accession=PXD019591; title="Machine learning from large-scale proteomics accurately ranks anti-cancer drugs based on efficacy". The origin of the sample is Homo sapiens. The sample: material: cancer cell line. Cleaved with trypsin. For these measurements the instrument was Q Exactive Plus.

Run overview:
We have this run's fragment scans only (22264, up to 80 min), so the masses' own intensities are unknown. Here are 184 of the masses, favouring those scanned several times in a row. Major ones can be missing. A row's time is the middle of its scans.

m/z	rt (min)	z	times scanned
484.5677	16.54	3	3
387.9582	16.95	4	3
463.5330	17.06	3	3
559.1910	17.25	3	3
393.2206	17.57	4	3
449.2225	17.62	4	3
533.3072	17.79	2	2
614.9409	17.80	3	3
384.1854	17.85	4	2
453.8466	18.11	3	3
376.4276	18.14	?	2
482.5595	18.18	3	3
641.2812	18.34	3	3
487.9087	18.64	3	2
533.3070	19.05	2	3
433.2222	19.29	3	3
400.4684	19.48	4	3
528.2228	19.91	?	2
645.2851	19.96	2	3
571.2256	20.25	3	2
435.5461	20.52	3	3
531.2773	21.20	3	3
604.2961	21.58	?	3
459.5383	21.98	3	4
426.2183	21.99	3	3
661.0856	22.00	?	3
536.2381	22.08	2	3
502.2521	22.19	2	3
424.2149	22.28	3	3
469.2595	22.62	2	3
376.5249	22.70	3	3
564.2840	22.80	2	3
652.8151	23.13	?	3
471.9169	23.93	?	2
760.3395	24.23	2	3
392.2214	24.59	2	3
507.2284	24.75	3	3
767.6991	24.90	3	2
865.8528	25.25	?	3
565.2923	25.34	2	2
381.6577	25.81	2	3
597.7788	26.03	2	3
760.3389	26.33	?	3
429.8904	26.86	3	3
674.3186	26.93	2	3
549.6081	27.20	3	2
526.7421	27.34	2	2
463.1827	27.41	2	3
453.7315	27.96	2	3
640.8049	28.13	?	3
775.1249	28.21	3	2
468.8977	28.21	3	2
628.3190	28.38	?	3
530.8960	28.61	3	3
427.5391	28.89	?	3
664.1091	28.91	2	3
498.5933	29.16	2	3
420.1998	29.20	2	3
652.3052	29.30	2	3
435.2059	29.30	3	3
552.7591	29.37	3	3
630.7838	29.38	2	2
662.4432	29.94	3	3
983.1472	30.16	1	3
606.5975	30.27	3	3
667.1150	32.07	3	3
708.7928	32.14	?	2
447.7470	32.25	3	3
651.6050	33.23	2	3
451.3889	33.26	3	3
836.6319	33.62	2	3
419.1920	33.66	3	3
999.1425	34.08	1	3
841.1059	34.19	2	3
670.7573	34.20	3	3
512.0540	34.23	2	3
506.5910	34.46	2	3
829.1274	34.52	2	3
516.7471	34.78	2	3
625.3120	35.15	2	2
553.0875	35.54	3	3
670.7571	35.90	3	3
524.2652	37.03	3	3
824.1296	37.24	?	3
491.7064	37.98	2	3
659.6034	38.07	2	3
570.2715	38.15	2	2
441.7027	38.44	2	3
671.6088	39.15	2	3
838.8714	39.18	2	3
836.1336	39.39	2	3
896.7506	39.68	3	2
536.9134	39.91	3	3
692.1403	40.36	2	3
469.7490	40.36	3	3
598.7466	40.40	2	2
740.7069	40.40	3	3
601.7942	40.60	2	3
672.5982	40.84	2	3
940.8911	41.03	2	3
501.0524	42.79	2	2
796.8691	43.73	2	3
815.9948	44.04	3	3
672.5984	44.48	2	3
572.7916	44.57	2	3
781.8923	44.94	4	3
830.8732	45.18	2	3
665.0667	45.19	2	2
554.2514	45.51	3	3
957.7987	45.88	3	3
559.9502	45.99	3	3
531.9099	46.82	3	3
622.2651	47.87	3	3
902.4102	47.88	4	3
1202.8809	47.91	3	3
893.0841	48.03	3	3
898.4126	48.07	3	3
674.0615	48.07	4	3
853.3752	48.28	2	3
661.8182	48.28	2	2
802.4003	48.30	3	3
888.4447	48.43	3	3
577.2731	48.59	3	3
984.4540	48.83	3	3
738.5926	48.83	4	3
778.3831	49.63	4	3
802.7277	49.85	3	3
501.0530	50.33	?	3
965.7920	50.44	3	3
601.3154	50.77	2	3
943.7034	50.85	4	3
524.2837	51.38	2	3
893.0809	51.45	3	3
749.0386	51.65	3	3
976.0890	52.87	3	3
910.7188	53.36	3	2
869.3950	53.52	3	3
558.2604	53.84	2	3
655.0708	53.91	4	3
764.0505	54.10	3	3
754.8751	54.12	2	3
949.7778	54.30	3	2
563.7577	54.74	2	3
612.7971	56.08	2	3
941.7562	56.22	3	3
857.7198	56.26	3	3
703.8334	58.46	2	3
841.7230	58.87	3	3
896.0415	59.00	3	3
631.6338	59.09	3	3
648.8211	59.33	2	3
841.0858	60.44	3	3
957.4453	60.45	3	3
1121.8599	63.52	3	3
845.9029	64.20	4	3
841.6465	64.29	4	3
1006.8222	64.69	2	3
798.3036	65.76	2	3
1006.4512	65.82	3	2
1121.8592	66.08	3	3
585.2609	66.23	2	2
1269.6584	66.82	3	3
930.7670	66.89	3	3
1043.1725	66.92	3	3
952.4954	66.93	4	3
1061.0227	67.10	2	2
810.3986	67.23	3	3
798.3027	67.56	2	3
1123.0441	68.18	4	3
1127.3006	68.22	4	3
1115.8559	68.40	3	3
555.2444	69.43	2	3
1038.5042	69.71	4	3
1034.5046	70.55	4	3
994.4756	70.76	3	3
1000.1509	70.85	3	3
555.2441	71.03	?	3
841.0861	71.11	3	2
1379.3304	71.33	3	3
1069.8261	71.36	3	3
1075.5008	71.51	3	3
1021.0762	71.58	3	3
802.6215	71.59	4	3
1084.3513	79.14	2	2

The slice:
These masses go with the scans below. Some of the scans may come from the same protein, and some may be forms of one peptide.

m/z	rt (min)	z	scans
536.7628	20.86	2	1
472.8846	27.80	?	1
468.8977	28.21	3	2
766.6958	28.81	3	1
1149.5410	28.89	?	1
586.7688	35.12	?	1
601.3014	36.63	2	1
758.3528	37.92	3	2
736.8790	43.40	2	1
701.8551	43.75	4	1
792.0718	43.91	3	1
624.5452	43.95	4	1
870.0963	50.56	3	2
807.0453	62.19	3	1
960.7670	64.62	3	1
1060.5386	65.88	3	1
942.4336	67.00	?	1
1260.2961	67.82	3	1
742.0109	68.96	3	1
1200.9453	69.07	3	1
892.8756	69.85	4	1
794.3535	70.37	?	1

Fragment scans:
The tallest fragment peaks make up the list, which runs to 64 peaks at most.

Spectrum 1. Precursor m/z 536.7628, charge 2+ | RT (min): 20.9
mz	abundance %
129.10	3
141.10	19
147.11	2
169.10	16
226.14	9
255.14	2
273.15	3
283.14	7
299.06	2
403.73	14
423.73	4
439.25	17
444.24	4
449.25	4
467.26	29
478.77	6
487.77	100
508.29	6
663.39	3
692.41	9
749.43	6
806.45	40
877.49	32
Marked peaks: none made
Likeliest peptide: no reliable match

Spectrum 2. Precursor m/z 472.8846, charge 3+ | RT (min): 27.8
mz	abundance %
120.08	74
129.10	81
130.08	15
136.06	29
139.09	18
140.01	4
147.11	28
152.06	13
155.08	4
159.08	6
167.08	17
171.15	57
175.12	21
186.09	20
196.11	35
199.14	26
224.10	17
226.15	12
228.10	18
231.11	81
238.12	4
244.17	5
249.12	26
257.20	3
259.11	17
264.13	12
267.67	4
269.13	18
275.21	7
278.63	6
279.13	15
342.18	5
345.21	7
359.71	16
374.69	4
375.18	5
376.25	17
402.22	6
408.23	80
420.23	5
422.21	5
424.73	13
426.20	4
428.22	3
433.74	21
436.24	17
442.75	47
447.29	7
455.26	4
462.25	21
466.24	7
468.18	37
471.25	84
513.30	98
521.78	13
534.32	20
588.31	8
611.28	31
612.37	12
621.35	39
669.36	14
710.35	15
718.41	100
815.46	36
Marked peaks: 147.11 = y1 +K | 275.21 = y2 +K | 376.25 = y3 +T | 447.29 = y4 +A | 534.32 = y5 +S | 267.67 = y5^2 | 621.35 = y6 +S | 718.41 = y7 +P | 359.71 = y7^2 | 815.46 = y8 +P | 408.23 = y8^2 | 129.10 = y1-H2O | 130.08 = y1-NH3 | 257.20 = y2-H2O | 442.75 = y9-H3PO4^2 | 471.25 = y10-H3PO4^2 | 521.78 = y11-H3PO4^2 | 259.11 = b2-H2O | 249.12 = a2 | 159.08 = int(TG) | 120.08 = imm. F
Likeliest peptide: EFTGS[Phospho]PPSSATKK [0.99]
From: TBC1 domain family member 5 (TBC1D5, Q92609)

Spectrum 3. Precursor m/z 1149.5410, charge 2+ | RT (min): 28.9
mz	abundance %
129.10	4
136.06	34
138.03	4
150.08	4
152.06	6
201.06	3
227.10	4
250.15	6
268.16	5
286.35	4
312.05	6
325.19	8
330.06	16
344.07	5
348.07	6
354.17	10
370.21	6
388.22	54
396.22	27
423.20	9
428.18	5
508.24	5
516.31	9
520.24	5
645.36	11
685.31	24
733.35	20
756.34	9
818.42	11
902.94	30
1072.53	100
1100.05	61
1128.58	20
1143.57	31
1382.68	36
Marked peaks: 388.22 = y4 | 516.31 = y5 +K | 645.36 = y6 +E | 1072.53 = y11 | 1143.57 = y12 +A | 1382.68 = y15 +PAA | 268.16 = b3 +APV | 396.22 = b4 +Q | 129.10 = y1-H2O | 370.21 = y4-H2O | 902.94 = y19-H3PO4^2 | 250.15 = b3-H2O | 818.42 = b8-H3PO4 | 1128.58 = b12-H3PO4 | 325.19 = int(PVQ) | 354.17 = int(QPQ) | 428.18 = int(PGGTD)
Likeliest peptide: APVQPQQS[Phospho]PAAAPGGTDEKPSGK [0.90]
From: 26S proteasome non-ATPase regulatory subunit 2 (PSMD2, Q13200)

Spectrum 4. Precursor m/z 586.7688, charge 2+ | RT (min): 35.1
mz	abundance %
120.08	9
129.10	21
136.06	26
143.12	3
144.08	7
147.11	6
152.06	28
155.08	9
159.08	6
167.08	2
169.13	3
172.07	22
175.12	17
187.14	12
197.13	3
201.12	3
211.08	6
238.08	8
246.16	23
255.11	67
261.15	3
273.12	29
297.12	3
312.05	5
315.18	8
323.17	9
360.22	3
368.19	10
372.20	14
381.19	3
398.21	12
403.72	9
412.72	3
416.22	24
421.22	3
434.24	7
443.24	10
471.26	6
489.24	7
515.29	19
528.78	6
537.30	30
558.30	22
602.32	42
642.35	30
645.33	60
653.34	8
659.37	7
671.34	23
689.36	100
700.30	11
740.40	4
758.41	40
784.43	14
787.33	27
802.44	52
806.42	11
Marked peaks: 175.12 = y1 +R | 246.16 = y2 +A | 700.30 = y6 | 787.33 = y7 +S | 172.07 = b2 +NG | 273.12 = b3 +T | 315.18 = y3-H3PO4 | 416.22 = y4-H3PO4 | 515.29 = y5-H3PO4 | 602.32 = y6-H3PO4 | 689.36 = y7-H3PO4 | 802.44 = y8-H3PO4 | 255.11 = b3-H2O | 368.19 = b4-H2O | 144.08 = a2 | 159.08 = int(GT) | 201.12 = int(LS)
Likeliest peptide: NGTLSSVTS[Phospho]AR [0.95]
From: Endothelial cell-selective adhesion molecule (ESAM, Q96AP7)

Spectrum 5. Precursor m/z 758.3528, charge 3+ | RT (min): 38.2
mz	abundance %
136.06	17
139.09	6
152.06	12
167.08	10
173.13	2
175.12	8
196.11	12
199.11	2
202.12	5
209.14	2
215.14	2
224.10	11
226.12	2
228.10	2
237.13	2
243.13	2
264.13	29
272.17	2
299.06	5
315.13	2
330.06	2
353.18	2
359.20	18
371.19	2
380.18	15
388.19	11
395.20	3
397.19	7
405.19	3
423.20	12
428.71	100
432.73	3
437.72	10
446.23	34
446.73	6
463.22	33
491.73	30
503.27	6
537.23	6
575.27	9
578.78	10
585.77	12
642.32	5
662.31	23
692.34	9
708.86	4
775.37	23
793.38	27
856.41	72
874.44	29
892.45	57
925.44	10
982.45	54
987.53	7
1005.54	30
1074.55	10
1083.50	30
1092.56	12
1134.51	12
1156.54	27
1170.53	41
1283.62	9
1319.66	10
Marked peaks: 175.12 = y1 +R | 359.20 = y3 +PS | 446.23 = y4 +S | 575.27 = y5 +E | 662.31 = y6 +S | 380.18 = y7^2 +P | 856.41 = y8 +P | 428.71 = y8^2 | 199.11 = b2 +TP | 423.20 = b4 +SH | 692.34 = b7 +PTA | 793.38 = b8 +T | 397.19 = b8^2 | 892.45 = b9 +V | 446.73 = b9^2 | 1005.54 = b10 +L | 503.27 = b10^2 | 1092.56 = b11 +S | 925.44 = y9-H3PO4 | 463.22 = y9-H3PO4^2 | 982.45 = y10-H3PO4 | 491.73 = y10-H3PO4^2 | 1083.50 = y11-H3PO4 | 1170.53 = y12-H3PO4 | 585.77 = y12-H3PO4^2 | 1283.62 = y13-H3PO4 | 642.32 = y13-H3PO4^2 | 405.19 = b4-H2O | 775.37 = b8-H2O | 388.19 = b8-H2O^2 | 874.44 = b9-H2O | 437.72 = b9-H2O^2 | 987.53 = b10-H2O | 1074.55 = b11-H2O | 1319.66 = b14-H3PO4 | 708.86 = b15-H3PO4^2 | 395.20 = a4 | 371.19 = int(PTAT)
Likeliest peptide: TPSHPTATVLSTGS[Phospho]PPSESPSR [0.99]
From: Period circadian protein homolog 3 (PER3, P56645)

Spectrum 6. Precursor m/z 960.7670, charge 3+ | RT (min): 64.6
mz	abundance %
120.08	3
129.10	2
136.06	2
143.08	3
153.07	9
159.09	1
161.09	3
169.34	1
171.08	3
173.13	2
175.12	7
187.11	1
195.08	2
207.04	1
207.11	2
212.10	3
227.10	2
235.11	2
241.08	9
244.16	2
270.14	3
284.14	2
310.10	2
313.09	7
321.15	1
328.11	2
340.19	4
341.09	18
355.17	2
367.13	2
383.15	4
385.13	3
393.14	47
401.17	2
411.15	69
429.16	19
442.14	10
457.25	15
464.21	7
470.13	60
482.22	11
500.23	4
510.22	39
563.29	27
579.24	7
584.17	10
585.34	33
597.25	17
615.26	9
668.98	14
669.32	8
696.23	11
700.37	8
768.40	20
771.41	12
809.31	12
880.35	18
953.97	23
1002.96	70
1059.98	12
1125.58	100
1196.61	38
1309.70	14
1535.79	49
Marked peaks: 175.12 = y1 +R | 457.25 = y4 +GPQ | 585.34 = y5 +K | 700.37 = y6 +D | 771.41 = y7 +A | 1125.58 = y10 +PWA | 563.29 = y10^2 | 1196.61 = y11 +A | 1309.70 = y12 +L | 1535.79 = y14 +PE | 768.40 = y14^2 | 1002.96 = y17^2 +PY[Phospho]E | 1059.98 = y18^2 +N | 241.08 = b2 +[Gln->pyro-Glu]-QE | 328.11 = b3 +S | 429.16 = b4 +T | 615.26 = b6 +VS | 310.10 = b3-H2O | 411.15 = b4-H2O | 510.22 = b5-H2O | 597.25 = b6-H2O | 401.17 = a4 | 143.08 = int(AA) | 187.11 = int(VS) | 207.11 = int(SF-CO) | 212.10 = int(NP) | 227.10 = int(EP) | 235.11 = int(SF) | 284.14 = int(PW) | 313.09 = int(PY[Phospho]-CO) | 340.19 = int(PEL) | 341.09 = int(PY[Phospho]) | 355.17 = int(APW) | 470.13 = int(PY[Phospho]E) | 584.17 = int(NPY[Phospho]E) | 696.23 = int(PY[Phospho]EPE) | 809.31 = int(PY[Phospho]EPEL) | 120.08 = imm. F | 159.09 = imm. W
Likeliest peptide: [Gln->pyro-Glu]-QESTVSFNPY[Phospho]EPELAPWAADKGPQR [0.99]
From: Tyrosine-protein kinase SYK (SYK, P43405)

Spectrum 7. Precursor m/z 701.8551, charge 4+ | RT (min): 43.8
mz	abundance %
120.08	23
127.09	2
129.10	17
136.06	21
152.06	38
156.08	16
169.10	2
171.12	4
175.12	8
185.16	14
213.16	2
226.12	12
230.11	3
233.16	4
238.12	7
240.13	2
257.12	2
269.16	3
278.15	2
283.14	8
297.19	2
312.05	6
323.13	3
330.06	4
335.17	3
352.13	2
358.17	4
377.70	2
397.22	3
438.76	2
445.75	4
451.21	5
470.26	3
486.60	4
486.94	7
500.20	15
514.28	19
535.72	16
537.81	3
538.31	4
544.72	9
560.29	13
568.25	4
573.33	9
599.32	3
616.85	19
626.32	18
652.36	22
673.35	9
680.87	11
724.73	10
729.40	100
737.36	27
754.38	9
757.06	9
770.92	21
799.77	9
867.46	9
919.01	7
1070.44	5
Marked peaks: 175.12 = y1 +R | 397.22 = y8^2 | 445.75 = y9^2 +P | 537.81 = y11^2 +AL | 573.33 = y12^2 +A | 616.85 = y13^2 +S | 652.36 = y14^2 +A | 680.87 = y15^2 +G | 729.40 = y16^2 +P | 486.60 = y16^3 | 213.16 = b2 +VL | 770.92 = y17-H3PO4^2 | 919.01 = y20-H3PO4^2 | 185.16 = a2 | 226.12 = int(PGA) | 230.11 = int(ASA) | 283.14 = int(PQG) | 297.19 = int(PAK) | 538.31 = y11^2 13C
Likeliest peptide: VLPQGPPT[Phospho]PAKT[Phospho]PGASAALPGRPGGPPR [0.90]
From: Codanin-1 (CDAN1, Q8IWY9)

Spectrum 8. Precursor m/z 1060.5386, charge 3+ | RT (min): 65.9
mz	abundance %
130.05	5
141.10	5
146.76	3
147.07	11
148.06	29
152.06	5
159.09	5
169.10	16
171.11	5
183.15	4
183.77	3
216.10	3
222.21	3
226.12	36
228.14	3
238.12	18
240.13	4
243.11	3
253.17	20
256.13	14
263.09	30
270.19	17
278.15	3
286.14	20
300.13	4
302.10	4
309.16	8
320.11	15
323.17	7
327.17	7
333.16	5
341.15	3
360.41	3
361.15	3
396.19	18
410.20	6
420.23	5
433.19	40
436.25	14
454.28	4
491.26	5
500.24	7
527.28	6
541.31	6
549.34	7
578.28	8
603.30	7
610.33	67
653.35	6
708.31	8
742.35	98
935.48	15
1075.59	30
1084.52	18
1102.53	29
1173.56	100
Marked peaks: 148.06 = y1 +E | 263.09 = y2 +D | 320.11 = y3 +G | 433.19 = y4 +L | 603.30 = y6 +GI | 270.19 = b2 +IR | 454.28 = b4 +PS | 541.31 = b5 +S | 708.31 = b6 +S[Phospho] | 1102.53 = b10 | 1173.56 = b11 +A | 130.05 = y1-H2O | 302.10 = y3-H2O | 253.17 = b2-NH3 | 610.33 = b6-H3PO4 | 1084.52 = b10-H2O | 1075.59 = b11-H3PO4 | 578.28 = b11-H2O^2 | 141.10 = int(AP-CO) | 169.10 = int(AP) | 171.11 = int(VA) | 226.12 = int(PQ) | 238.12 = int(PAS-H2O) | 240.13 = int(APA) | 243.11 = int(NQ) | 256.13 = int(PAS) | 286.14 = int(LGD) | 300.13 = int(NQG) | 323.17 = int(PQP) | 327.17 = int(APAS) | 436.25 = int(LPQP) | 527.28 = int(PASASL) | 549.34 = int(PQPIL)
Likeliest peptide: IRPSSS[Phospho]PPTVAPASASLPQPILSNQGILGDE [0.80]; alternatively IRPSS[Phospho]SPPTVAPASASLPQPILSNQGILGDE [0.05]
The fragments leave the site open.
From: Isoform 4 of Nischarin (NISCH, Q9Y2I1-4)

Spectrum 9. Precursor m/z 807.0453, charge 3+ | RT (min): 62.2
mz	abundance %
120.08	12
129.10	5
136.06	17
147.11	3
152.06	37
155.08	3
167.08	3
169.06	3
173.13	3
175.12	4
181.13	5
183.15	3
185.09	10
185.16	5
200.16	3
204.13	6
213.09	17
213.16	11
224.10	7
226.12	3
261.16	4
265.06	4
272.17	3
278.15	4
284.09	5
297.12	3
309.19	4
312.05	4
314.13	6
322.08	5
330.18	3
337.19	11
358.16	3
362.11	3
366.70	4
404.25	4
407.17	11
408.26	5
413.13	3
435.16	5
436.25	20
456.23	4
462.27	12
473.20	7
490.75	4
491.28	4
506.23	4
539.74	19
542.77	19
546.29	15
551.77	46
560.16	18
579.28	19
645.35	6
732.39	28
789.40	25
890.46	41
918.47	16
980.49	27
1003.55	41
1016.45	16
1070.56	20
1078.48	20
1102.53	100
Marked peaks: 147.11 = y1 +K | 204.13 = y2 +G | 404.25 = y4 +SL | 491.28 = y5 +S | 732.39 = y8 +PGS | 366.70 = y8^2 | 789.40 = y9 +G | 890.46 = y10 +T | 1102.53 = y12 +PD | 551.77 = y12^2 | 1016.45 = b11 | 129.10 = y1-H2O | 542.77 = y12-H2O^2 | 918.47 = b11-H3PO4 | 314.13 = int(PDT) | 436.25 = int(PGPIA) | 462.27 = int(PPGPI)
Likeliest peptide: GSST[Phospho]PPGPIAALGMPDTGPGSSSLGK [0.60]; alternatively GSS[Phospho]TPPGPIAALGMPDTGPGSSSLGK [0.20]; alternatively GS[Phospho]STPPGPIAALGMPDTGPGSSSLGK [0.10]
The fragments leave the site open.
From: FYVE, RhoGEF and PH domain-containing protein 3 (FGD3, Q5JSP0)

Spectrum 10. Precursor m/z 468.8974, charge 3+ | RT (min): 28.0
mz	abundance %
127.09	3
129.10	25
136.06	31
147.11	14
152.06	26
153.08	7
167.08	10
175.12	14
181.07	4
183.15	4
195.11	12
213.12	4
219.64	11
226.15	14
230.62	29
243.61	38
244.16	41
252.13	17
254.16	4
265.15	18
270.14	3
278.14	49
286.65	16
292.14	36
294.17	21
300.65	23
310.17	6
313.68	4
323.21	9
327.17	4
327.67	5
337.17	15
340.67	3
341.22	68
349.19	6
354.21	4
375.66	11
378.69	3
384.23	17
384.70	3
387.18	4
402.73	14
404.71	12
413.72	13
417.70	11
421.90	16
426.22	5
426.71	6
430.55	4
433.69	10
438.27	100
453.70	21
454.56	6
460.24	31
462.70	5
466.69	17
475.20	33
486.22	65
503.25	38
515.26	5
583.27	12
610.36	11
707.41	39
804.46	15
Marked peaks: none made
Likeliest peptide: not identified

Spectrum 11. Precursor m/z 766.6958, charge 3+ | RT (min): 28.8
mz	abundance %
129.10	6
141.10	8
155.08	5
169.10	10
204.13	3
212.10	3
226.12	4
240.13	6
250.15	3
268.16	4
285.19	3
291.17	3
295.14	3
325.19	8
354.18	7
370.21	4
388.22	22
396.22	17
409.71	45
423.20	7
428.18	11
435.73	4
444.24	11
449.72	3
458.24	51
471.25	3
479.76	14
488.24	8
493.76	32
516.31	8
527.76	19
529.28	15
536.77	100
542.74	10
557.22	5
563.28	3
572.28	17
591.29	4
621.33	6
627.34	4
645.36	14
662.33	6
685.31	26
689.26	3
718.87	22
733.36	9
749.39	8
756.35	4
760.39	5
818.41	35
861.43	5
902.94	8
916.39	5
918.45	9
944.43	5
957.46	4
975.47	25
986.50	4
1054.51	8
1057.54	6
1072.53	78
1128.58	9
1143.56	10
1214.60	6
Same neutral mass as scan 3, in a different charge state and at about the same time. Shared peaks include scan 3's b3, b4, y4, y5, y6, y11 and y12.
Marked peaks: 204.13 = y2 +GK | 291.17 = y3 +S | 388.22 = y4 +P | 516.31 = y5 +K | 645.36 = y6 +E | 861.43 = y8 +TD | 918.45 = y9 +G | 975.47 = y10 +G | 488.24 = y10^2 | 1072.53 = y11 +P | 536.77 = y11^2 | 1143.56 = y12 +A | 572.28 = y12^2 | 1214.60 = y13 +A | 169.10 = b2 +AP | 268.16 = b3 +V | 396.22 = b4 +Q | 621.33 = b6 +PQ | 749.39 = b7 +Q | 916.39 = b8 +S[Phospho] | 129.10 = y1-H2O | 370.21 = y4-H2O | 627.34 = y6-H2O | 957.46 = y10-H2O | 1054.51 = y11-H2O | 527.76 = y11-H2O^2 | 563.28 = y12-H2O^2 | 902.94 = y19-H3PO4^2 | 250.15 = b3-H2O | 818.41 = b8-H3PO4 | 986.50 = b10-H3PO4 | 1057.54 = b11-H3PO4 | 1128.58 = b12-H3PO4 | 141.10 = a2 | 155.08 = int(PG) | 212.10 = int(PGG) | 226.12 = int(QP) | 240.13 = int(PAA) | 325.19 = int(PVQ) | 354.18 = int(QPQ) | 428.18 = int(PGGTD) | 557.22 = int(PGGTDE)
Likeliest peptide: APVQPQQS[Phospho]PAAAPGGTDEKPSGK [0.98]
From: 26S proteasome non-ATPase regulatory subunit 2 (PSMD2, Q13200)

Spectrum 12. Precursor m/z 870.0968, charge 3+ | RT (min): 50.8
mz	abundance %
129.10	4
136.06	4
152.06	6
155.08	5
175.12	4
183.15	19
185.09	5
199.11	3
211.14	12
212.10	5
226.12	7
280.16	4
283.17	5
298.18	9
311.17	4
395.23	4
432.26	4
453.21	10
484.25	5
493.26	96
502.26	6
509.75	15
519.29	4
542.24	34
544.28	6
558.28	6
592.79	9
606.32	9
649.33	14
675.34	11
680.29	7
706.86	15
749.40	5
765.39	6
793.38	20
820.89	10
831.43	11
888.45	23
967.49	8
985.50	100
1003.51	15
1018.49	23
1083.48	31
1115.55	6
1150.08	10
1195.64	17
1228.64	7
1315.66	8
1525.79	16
Marked peaks: 175.12 = y1 +R | 432.26 = y4 +GLS | 519.29 = y5 +S | 606.32 = y6 +S | 1083.48 = y11 | 542.24 = y11^2 | 211.14 = b2 +LP | 793.38 = b8 | 1018.49 = b10 +PQ | 509.75 = b10^2 | 1115.55 = b11 +P | 558.28 = b11^2 | 1228.64 = b12 +I | 1315.66 = b13 +S | 706.86 = b14^2 +P | 1525.79 = b15 +I | 502.26 = y5-NH3 | 675.34 = y7-H3PO4 | 831.43 = y9-H3PO4 | 888.45 = y10-H3PO4 | 985.50 = y11-H3PO4 | 493.26 = y11-H3PO4^2 | 1195.64 = y13-H3PO4 | 395.23 = b4-H2O | 649.33 = b13-H2O^2 | 183.15 = a2 | 765.39 = a8 | 155.08 = int(PG) | 185.09 = int(SP) | 199.11 = int(PT) | 212.10 = int(PGG) | 226.12 = int(PQ) | 280.16 = int(PIS-H2O) | 298.18 = int(PIS) | 311.17 = int(PGGV)
Likeliest peptide: LPTTDGAHPQPISPIPGGVS[Phospho]SSGLSR [0.95]
From: Endothelial cell-selective adhesion molecule (ESAM, Q96AP7)

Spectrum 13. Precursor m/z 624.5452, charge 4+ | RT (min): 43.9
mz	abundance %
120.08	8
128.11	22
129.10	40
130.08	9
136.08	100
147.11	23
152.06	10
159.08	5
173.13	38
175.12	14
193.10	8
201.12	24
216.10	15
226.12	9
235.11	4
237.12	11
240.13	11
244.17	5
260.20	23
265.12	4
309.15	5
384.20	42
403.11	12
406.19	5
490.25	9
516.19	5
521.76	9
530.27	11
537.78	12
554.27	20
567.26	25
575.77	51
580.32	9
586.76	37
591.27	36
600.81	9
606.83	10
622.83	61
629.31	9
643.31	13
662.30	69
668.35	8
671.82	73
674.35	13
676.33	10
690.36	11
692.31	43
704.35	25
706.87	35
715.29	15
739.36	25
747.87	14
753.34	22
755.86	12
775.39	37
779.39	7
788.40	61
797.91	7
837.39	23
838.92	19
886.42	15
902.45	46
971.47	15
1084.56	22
Marked peaks: 147.11 = y1 +K | 260.20 = y2 +L | 490.25 = y4 +DD | 662.30 = y6 +GD | 775.39 = y7 +L | 586.76 = b11^2 | 643.31 = b12^2 +L | 671.82 = b13^2 +G | 753.34 = b14^2 +Y | 129.10 = y1-H2O | 130.08 = y1-NH3 | 886.42 = y8-NH3 | 384.20 = b4-H3PO4 | 537.78 = b11-H3PO4^2 | 622.83 = b13-H3PO4^2 | 704.35 = b14-H3PO4^2 | 747.87 = b15-H3PO4^2 | 216.10 = int(SQ) | 403.11 = int(GDDD) | 136.08 = imm. Y
Likeliest peptide: RGTS[Phospho]PRPPEGGLGYSQLGDDDLK [0.80]; alternatively RGT[Phospho]SPRPPEGGLGYSQLGDDDLK [0.20]
The fragments leave the site open.
From: Cyclin-dependent kinase 11A (CDK11A, Q9UQ88) (or a close relative)

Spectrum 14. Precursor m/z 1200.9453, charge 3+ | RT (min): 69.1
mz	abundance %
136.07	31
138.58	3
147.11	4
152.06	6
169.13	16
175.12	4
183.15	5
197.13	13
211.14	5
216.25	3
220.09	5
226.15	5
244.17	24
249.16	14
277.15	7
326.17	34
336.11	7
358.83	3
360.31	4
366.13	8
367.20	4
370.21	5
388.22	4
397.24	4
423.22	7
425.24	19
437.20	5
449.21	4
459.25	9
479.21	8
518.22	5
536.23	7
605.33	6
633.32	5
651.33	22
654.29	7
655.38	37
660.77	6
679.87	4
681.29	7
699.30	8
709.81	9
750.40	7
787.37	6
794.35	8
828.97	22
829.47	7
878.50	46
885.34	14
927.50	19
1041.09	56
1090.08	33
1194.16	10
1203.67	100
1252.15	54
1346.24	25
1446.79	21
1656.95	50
Marked peaks: 147.11 = y1 +K | 244.17 = y2 +P | 388.22 = y4 +GS | 459.25 = y5 +A | 655.38 = y7 +PV | 927.50 = y18^2 | 1090.08 = y21^2 +PLD | 277.15 = b2 +LY | 479.21 = b4 +SD | 699.30 = b6 +YG | 226.15 = y2-H2O | 370.21 = y4-H2O | 1446.79 = y15-H3PO4 | 1656.95 = y17-H3PO4 | 828.97 = y17-H3PO4^2 | 878.50 = y18-H3PO4^2 | 1041.09 = y21-H3PO4^2 | 1203.67 = y24-H3PO4^2 | 1346.24 = y27-H3PO4^2 | 249.16 = a2 | 169.13 = int(VP-CO) | 183.15 = int(PL-CO) | 197.13 = int(VP) | 211.14 = int(PL) | 326.17 = int(EVP) | 336.11 = int(DYG) | 366.13 = int(YSD) | 423.22 = int(PVEP) | 425.24 = int(EVPV) | 651.33 = int(PVEPLD) | 136.07 = imm. Y
Likeliest peptide: LYSDYGIGEVPVEPLDVPLPSTIRPAS[Phospho]PVAGSPK [0.80]; alternatively LYSDYGIGEVPVEPLDVPLPS[Phospho]TIRPASPVAGSPK [0.05]
The fragments leave the site open.
From: Bifunctional coenzyme A synthase (COASY, Q13057)

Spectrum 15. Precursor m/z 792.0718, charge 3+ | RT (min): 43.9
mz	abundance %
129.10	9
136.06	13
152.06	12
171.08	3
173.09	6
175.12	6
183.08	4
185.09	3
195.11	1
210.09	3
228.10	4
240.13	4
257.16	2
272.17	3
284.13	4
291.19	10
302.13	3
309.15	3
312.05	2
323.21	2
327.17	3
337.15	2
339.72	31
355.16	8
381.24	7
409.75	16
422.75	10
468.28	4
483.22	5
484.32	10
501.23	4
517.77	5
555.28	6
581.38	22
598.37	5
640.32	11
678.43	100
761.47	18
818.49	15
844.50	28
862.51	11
Marked peaks: 175.12 = y1 +R | 484.32 = y4 +PLV | 581.38 = y5 +P | 291.19 = y5^2 | 678.43 = y6 +P | 339.72 = y6^2 | 302.13 = b3 +EAT | 501.23 = b5 +AQ | 257.16 = y2-NH3 | 761.47 = y7-H3PO4 | 381.24 = y7-H3PO4^2 | 862.51 = y8-H3PO4 | 183.08 = b2-H2O | 284.13 = b3-H2O | 355.16 = b4-H2O | 483.22 = b5-H2O | 555.28 = b12-H2O^2 | 173.09 = a2 | 195.11 = int(PP)
Likeliest peptide: EATAQKPTGSVGSTVTT[Phospho]PPPLVR [0.85]
From: Transcriptional repressor p66-alpha (GATAD2A, Q86YP4)

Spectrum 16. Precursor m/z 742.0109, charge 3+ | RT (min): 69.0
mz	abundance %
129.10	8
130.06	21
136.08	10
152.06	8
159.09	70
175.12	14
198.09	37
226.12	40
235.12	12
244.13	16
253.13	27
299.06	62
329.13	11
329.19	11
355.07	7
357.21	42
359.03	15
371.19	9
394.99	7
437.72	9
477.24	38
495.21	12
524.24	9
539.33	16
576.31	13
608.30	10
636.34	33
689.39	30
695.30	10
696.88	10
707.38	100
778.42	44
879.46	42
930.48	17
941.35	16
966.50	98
Marked peaks: 175.12 = y1 +R | 636.34 = y5 | 707.38 = y6 +A | 778.42 = y7 +A | 879.46 = y8 +T | 966.50 = y9 +S | 226.12 = b3-H3PO4 | 941.35 = b10-H2O | 524.24 = b11-H3PO4^2 | 129.10 = a2 | 235.12 = int(HP) | 244.13 = int(TAA) | 159.09 = imm. W
Likeliest peptide: VGS[Phospho]HPEGGASWLSTAANFLSR [0.70]; alternatively VGSHPEGGAS[Phospho]WLSTAANFLSR [0.20]
The fragments leave the site open.
From: Armadillo repeat-containing protein 1 (ARMC1, Q9NVT9)

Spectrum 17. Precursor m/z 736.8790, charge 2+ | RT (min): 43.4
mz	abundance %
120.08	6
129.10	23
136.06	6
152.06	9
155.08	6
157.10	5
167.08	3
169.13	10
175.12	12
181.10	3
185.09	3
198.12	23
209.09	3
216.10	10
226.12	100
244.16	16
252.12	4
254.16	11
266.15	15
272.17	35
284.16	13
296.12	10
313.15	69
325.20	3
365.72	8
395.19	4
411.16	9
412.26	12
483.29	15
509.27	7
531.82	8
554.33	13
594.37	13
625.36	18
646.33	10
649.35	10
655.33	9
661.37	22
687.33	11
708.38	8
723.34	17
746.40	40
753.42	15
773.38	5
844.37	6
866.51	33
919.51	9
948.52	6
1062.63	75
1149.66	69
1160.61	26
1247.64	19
Marked peaks: 244.16 = y2 +PK | 411.16 = y3 +S[Phospho] | 723.34 = y7 | 1160.61 = y11 | 1247.64 = y12 +S | 226.12 = b2 +PQ | 313.15 = b3 +S | 509.27 = b5 +PV | 129.10 = y1-H2O | 412.26 = y4-H3PO4 | 483.29 = y5-H3PO4 | 554.33 = y6-H3PO4 | 625.36 = y7-H3PO4 | 753.42 = y8-H3PO4 | 866.51 = y9-H3PO4 | 1062.63 = y11-H3PO4 | 531.82 = y11-H3PO4^2 | 1149.66 = y12-H3PO4 | 209.09 = b2-NH3 | 296.12 = b3-NH3 | 198.12 = a2 | 167.08 = int(SP-H2O) | 185.09 = int(SP) | 216.10 = int(QS) | 266.15 = int(SPV-H2O) | 284.16 = int(SPV)
Likeliest peptide: PQSPVIQAAAVS[Phospho]PK [0.99]
From: Brefeldin A-inhibited guanine nucleotide-exchange protein 2 (ARFGEF2, Q9Y6D5)

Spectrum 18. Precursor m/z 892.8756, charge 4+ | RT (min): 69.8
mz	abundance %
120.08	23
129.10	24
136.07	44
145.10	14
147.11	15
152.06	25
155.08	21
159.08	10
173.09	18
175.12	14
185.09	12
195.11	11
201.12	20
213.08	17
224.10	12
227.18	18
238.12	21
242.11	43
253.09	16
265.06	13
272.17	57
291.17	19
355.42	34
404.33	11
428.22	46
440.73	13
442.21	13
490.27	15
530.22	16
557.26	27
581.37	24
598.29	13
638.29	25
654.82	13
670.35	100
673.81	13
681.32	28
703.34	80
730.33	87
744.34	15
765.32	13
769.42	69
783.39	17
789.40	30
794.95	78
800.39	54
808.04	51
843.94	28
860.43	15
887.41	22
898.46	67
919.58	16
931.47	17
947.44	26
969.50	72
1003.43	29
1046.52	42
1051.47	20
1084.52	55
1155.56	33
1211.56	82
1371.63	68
Marked peaks: 147.11 = y1 +K | 291.17 = y3 +SG | 428.22 = y4 +H | 557.26 = y5 +E | 670.35 = y6 +L | 769.42 = y7 +V | 898.46 = y8 +E | 969.50 = y9 +A | 1084.52 = y10 +D | 1155.56 = y11 +A | 1371.63 = y13 +TD | 1211.56 = y21^2 | 808.04 = y21^3 | 173.09 = b2 +AT | 129.10 = y1-H2O | 440.73 = y8-H2O^2 | 800.39 = y15-H2O^2 | 155.08 = b2-H2O | 242.11 = b3-H3PO4 | 530.22 = b6-H3PO4 | 145.10 = a2 | 185.09 = int(PS) | 201.12 = int(VT) | 213.08 = int(PD) | 265.06 = int(S[Phospho]P) | 120.08 = imm. F
Likeliest peptide: ATS[Phospho]SSNPSS[Phospho]PAPDWYKDFVTDADAEVLEHSGK [0.20]; alternatively ATSSS[Phospho]NPSS[Phospho]PAPDWYKDFVTDADAEVLEHSGK [0.20]; alternatively ATSSSNPS[Phospho]S[Phospho]PAPDWYKDFVTDADAEVLEHSGK [0.15]; alternatively ATSS[Phospho]SNPSS[Phospho]PAPDWYKDFVTDADAEVLEHSGK [0.10]
The fragments leave the site open.
From: Transcriptional regulator ATRX (ATRX, P46100), if the peptide is right

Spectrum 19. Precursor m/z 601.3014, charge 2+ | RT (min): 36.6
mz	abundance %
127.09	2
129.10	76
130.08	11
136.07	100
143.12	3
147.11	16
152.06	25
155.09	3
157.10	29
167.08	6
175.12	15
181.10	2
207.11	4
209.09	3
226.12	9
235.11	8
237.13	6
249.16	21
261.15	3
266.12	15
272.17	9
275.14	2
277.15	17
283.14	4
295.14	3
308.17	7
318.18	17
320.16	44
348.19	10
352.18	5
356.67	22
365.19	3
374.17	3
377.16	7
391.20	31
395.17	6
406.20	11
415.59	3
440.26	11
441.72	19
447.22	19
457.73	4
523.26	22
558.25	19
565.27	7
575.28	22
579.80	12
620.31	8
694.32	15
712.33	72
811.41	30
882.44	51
Marked peaks: 147.11 = y1 +K | 261.15 = y2 +N | 318.18 = y3 +G | 447.22 = y4 +E | 575.28 = y5 +Q | 712.33 = y6 +H | 356.67 = y6^2 | 811.41 = y7 +V | 406.20 = y7^2 | 882.44 = y8 +A | 441.72 = y8^2 | 523.26 = y9^2 +Y | 157.10 = b1 +[Carbamyl]-L | 320.16 = b2 +Y | 391.20 = b3 +A | 130.08 = y1-NH3 | 558.25 = y5-NH3 | 694.32 = y6-H2O | 129.10 = a1 | 207.11 = int(YA-CO) | 235.11 = int(YA) | 237.13 = int(VH) | 266.12 = int(HQ) | 308.17 = int(AVH) | 365.19 = int(VHQ) | 377.16 = int(HQE-H2O) | 395.17 = int(HQE) | 136.07 = imm. Y
Likeliest peptide: [Carbamyl]-LYAVHQEGNK [0.90]
From: T-complex protein 1 subunit theta (CCT8, P50990)

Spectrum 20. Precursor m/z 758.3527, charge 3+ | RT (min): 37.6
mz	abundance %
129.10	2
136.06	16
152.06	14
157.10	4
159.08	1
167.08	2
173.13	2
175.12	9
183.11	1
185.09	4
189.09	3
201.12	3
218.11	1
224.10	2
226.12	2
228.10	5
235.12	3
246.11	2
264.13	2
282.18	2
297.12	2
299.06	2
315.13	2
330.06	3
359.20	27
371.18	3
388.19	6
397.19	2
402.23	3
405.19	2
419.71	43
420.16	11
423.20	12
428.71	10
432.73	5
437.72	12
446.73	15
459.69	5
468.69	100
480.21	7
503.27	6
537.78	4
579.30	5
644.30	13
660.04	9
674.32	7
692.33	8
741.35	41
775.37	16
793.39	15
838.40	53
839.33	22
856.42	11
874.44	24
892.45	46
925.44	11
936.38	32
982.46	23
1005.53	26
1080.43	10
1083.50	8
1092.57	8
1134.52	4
The same precursor as scan 5. A modification may sit on another residue here, which would move the fragments between the two sites. Shared peaks include that scan's b8^2, b9, b9^2, b10, b10^2, b11, y1 and y3.
Marked peaks: 175.12 = y1 +R | 359.20 = y3 +PS | 839.33 = y7 | 936.38 = y8 +P | 468.69 = y8^2 | 1080.43 = y10 +GS | 423.20 = b4 | 692.33 = b7 +PTA | 793.39 = b8 +T | 397.19 = b8^2 | 892.45 = b9 +V | 446.73 = b9^2 | 1005.53 = b10 +L | 503.27 = b10^2 | 1092.57 = b11 +S | 644.30 = y6-H3PO4 | 741.35 = y7-H3PO4 | 371.18 = y7-H3PO4^2 | 838.40 = y8-H3PO4 | 419.71 = y8-H3PO4^2 | 459.69 = y8-H2O^2 | 925.44 = y9-H3PO4 | 982.46 = y10-H3PO4 | 1083.50 = y11-H3PO4 | 405.19 = b4-H2O | 674.32 = b7-H2O | 775.37 = b8-H2O | 388.19 = b8-H2O^2 | 874.44 = b9-H2O | 437.72 = b9-H2O^2 | 537.78 = b11-H2O^2 | 157.10 = int(PS-CO) | 159.08 = int(TG) | 167.08 = int(PS-H2O) | 173.13 = int(TV-CO) | 183.11 = int(TV-H2O) | 185.09 = int(PS) | 189.09 = int(ST) | 201.12 = int(TV) | 228.10 = int(STG-H2O) | 235.12 = int(HP) | 246.11 = int(STG)
Likeliest peptide: TPSHPTATVLSTGSPPS[Phospho]ESPSR [0.80]; alternatively TPSHPTATVLSTGSPPSES[Phospho]PSR [0.20]
The fragments leave the site open.
From: Period circadian protein homolog 3 (PER3, P56645)

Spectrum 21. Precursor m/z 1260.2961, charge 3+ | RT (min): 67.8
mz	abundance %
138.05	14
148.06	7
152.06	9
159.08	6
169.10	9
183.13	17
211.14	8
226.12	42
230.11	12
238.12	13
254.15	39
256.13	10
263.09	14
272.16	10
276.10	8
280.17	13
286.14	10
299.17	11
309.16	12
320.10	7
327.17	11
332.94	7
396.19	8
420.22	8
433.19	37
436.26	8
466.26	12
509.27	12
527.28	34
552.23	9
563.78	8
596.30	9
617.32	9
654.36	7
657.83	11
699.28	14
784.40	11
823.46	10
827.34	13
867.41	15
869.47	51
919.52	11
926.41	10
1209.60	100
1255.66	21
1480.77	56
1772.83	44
Marked peaks: 148.06 = y1 +E | 263.09 = y2 +D | 320.10 = y3 +G | 433.19 = y4 +L | 1255.66 = y12 | 1480.77 = y14 +PQ | 272.16 = b3 +LSA | 869.47 = b8 | 527.28 = b10^2 +PS | 1772.83 = b17 | 254.15 = b3-H2O | 1209.60 = b12-H3PO4 | 159.08 = int(SA) | 169.10 = int(AP) | 211.14 = int(LP) | 226.12 = int(PQ) | 230.11 = int(SAA) | 238.12 = int(PAS-H2O) | 256.13 = int(PAS) | 286.14 = int(LGD) | 299.17 = int(QGI) | 327.17 = int(SAAP) | 436.26 = int(LPQP) | 466.26 = int(PPTVA)
Likeliest peptide: LSAAPC[Carbamidomethyl]IRPSSS[Phospho]PPTVAPASASLPQPILSNQGILGDE [0.65]; alternatively LSAAPC[Carbamidomethyl]IRPSS[Phospho]SPPTVAPASASLPQPILSNQGILGDE [0.15]; alternatively LSAAPC[Carbamidomethyl]IRPS[Phospho]SSPPTVAPASASLPQPILSNQGILGDE [0.05]
The fragments leave the site open.
From: Isoform 4 of Nischarin (NISCH, Q9Y2I1-4)

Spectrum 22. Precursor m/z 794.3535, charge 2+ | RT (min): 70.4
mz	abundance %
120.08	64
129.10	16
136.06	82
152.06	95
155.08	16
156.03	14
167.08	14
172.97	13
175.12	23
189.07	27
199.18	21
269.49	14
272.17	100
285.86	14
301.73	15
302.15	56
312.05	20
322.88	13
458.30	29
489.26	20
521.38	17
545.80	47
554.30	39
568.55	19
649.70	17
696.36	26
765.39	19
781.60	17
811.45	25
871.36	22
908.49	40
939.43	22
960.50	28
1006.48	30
Marked peaks: 175.12 = y1 +R | 272.17 = y2 +P | 189.07 = b2 +MG | 302.15 = b3 +L | 554.30 = y6-H3PO4 | 811.45 = y9-H3PO4 | 908.49 = y10-H3PO4
Likeliest peptide: MGLLS[Phospho]PSGIGGVS[Phospho]PR [0.99]
From: Protein Smaug homolog 2 (SAMD4B, Q5PRF9)

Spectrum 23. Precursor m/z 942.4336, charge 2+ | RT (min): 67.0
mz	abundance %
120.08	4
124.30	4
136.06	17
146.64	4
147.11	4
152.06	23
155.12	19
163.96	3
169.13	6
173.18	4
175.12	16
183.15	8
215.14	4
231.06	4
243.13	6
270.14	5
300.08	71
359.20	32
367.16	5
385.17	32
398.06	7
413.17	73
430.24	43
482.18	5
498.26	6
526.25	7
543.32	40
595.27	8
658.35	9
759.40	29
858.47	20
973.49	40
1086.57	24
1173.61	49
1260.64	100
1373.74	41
Marked peaks: 175.12 = y1 +R | 359.20 = y3 +PS | 430.24 = y4 +A | 543.32 = y5 +I | 658.35 = y6 +D | 759.40 = y7 +T | 858.47 = y8 +V | 973.49 = y9 +D | 1086.57 = y10 +L | 1173.61 = y11 +S | 1260.64 = y12 +S | 1373.74 = y13 +I | 231.06 = b2 +DD | 398.06 = b3 +S[Phospho] | 300.08 = b3-H3PO4 | 413.17 = b4-H3PO4 | 526.25 = b5-H3PO4
Likeliest peptide: DDS[Phospho]IISSLDVTDIAPSR [0.99]
From: DNA repair protein XRCC4 (XRCC4, Q13426)

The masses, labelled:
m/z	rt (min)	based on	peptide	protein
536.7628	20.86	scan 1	unknown	-
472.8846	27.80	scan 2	EFTGS[Phospho]PPSSATKK	TBC1D5
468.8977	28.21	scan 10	unknown	-
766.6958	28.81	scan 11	APVQPQQS[Phospho]PAAAPGGTDEKPSGK	PSMD2
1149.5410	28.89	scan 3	APVQPQQS[Phospho]PAAAPGGTDEKPSGK	PSMD2
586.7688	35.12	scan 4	NGTLSSVTS[Phospho]AR	ESAM
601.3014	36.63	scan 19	[Carbamyl]-LYAVHQEGNK	CCT8
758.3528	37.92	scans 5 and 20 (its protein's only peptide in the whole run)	TPSHPTATVLSTGS[Phospho]PPSESPSR	PER3 (rests on one peptide)
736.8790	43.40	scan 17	PQSPVIQAAAVS[Phospho]PK	ARFGEF2
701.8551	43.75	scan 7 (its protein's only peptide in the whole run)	VLPQGPPT[Phospho]PAKT[Phospho]PGASAALPGRPGGPPR	CDAN1 (rests on one peptide)
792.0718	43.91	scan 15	EATAQKPTGSVGSTVTT[Phospho]PPPLVR	GATAD2A
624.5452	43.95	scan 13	RGTS[Phospho]PRPPEGGLGYSQLGDDDLK (site uncertain)	CDK11A (or a close relative)
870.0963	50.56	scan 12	LPTTDGAHPQPISPIPGGVS[Phospho]SSGLSR	ESAM
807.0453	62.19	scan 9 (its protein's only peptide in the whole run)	GSST[Phospho]PPGPIAALGMPDTGPGSSSLGK (site uncertain)	FGD3 (rests on one peptide)
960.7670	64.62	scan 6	[Gln->pyro-Glu]-QESTVSFNPY[Phospho]EPELAPWAADKGPQR	SYK
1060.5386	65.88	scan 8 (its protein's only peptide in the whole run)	IRPSSS[Phospho]PPTVAPASASLPQPILSNQGILGDE (site uncertain)	NISCH (rests on one peptide)
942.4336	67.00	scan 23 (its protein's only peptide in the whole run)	DDS[Phospho]IISSLDVTDIAPSR	XRCC4 (rests on one peptide)
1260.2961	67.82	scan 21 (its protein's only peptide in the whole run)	LSAAPC[Carbamidomethyl]IRPSSS[Phospho]PPTVAPASASLPQPILSNQGILGDE (site uncertain)	NISCH (rests on one peptide)
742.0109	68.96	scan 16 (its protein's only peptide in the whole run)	VGS[Phospho]HPEGGASWLSTAANFLSR (site uncertain)	ARMC1 (rests on one peptide)
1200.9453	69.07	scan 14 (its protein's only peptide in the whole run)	LYSDYGIGEVPVEPLDVPLPSTIRPAS[Phospho]PVAGSPK (site uncertain)	COASY (rests on one peptide)
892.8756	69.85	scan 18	ATS[Phospho]SSNPSS[Phospho]PAPDWYKDFVTDADAEVLEHSGK (only a guess)	ATRX, if the peptide is right
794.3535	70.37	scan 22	MGLLS[Phospho]PSGIGGVS[Phospho]PR	SAMD4B

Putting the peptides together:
- Scans 4 and 12: 2 peptides of Endothelial cell-selective adhesion molecule (ESAM, Q96AP7). These scans cover residues 307-317 and 347-372 of its 390 residues.
- Scans 8 and 21: 2 peptides of Isoform 4 of Nischarin (NISCH, Q9Y2I1-4). These scans cover residues 479-515 of its 515 residues.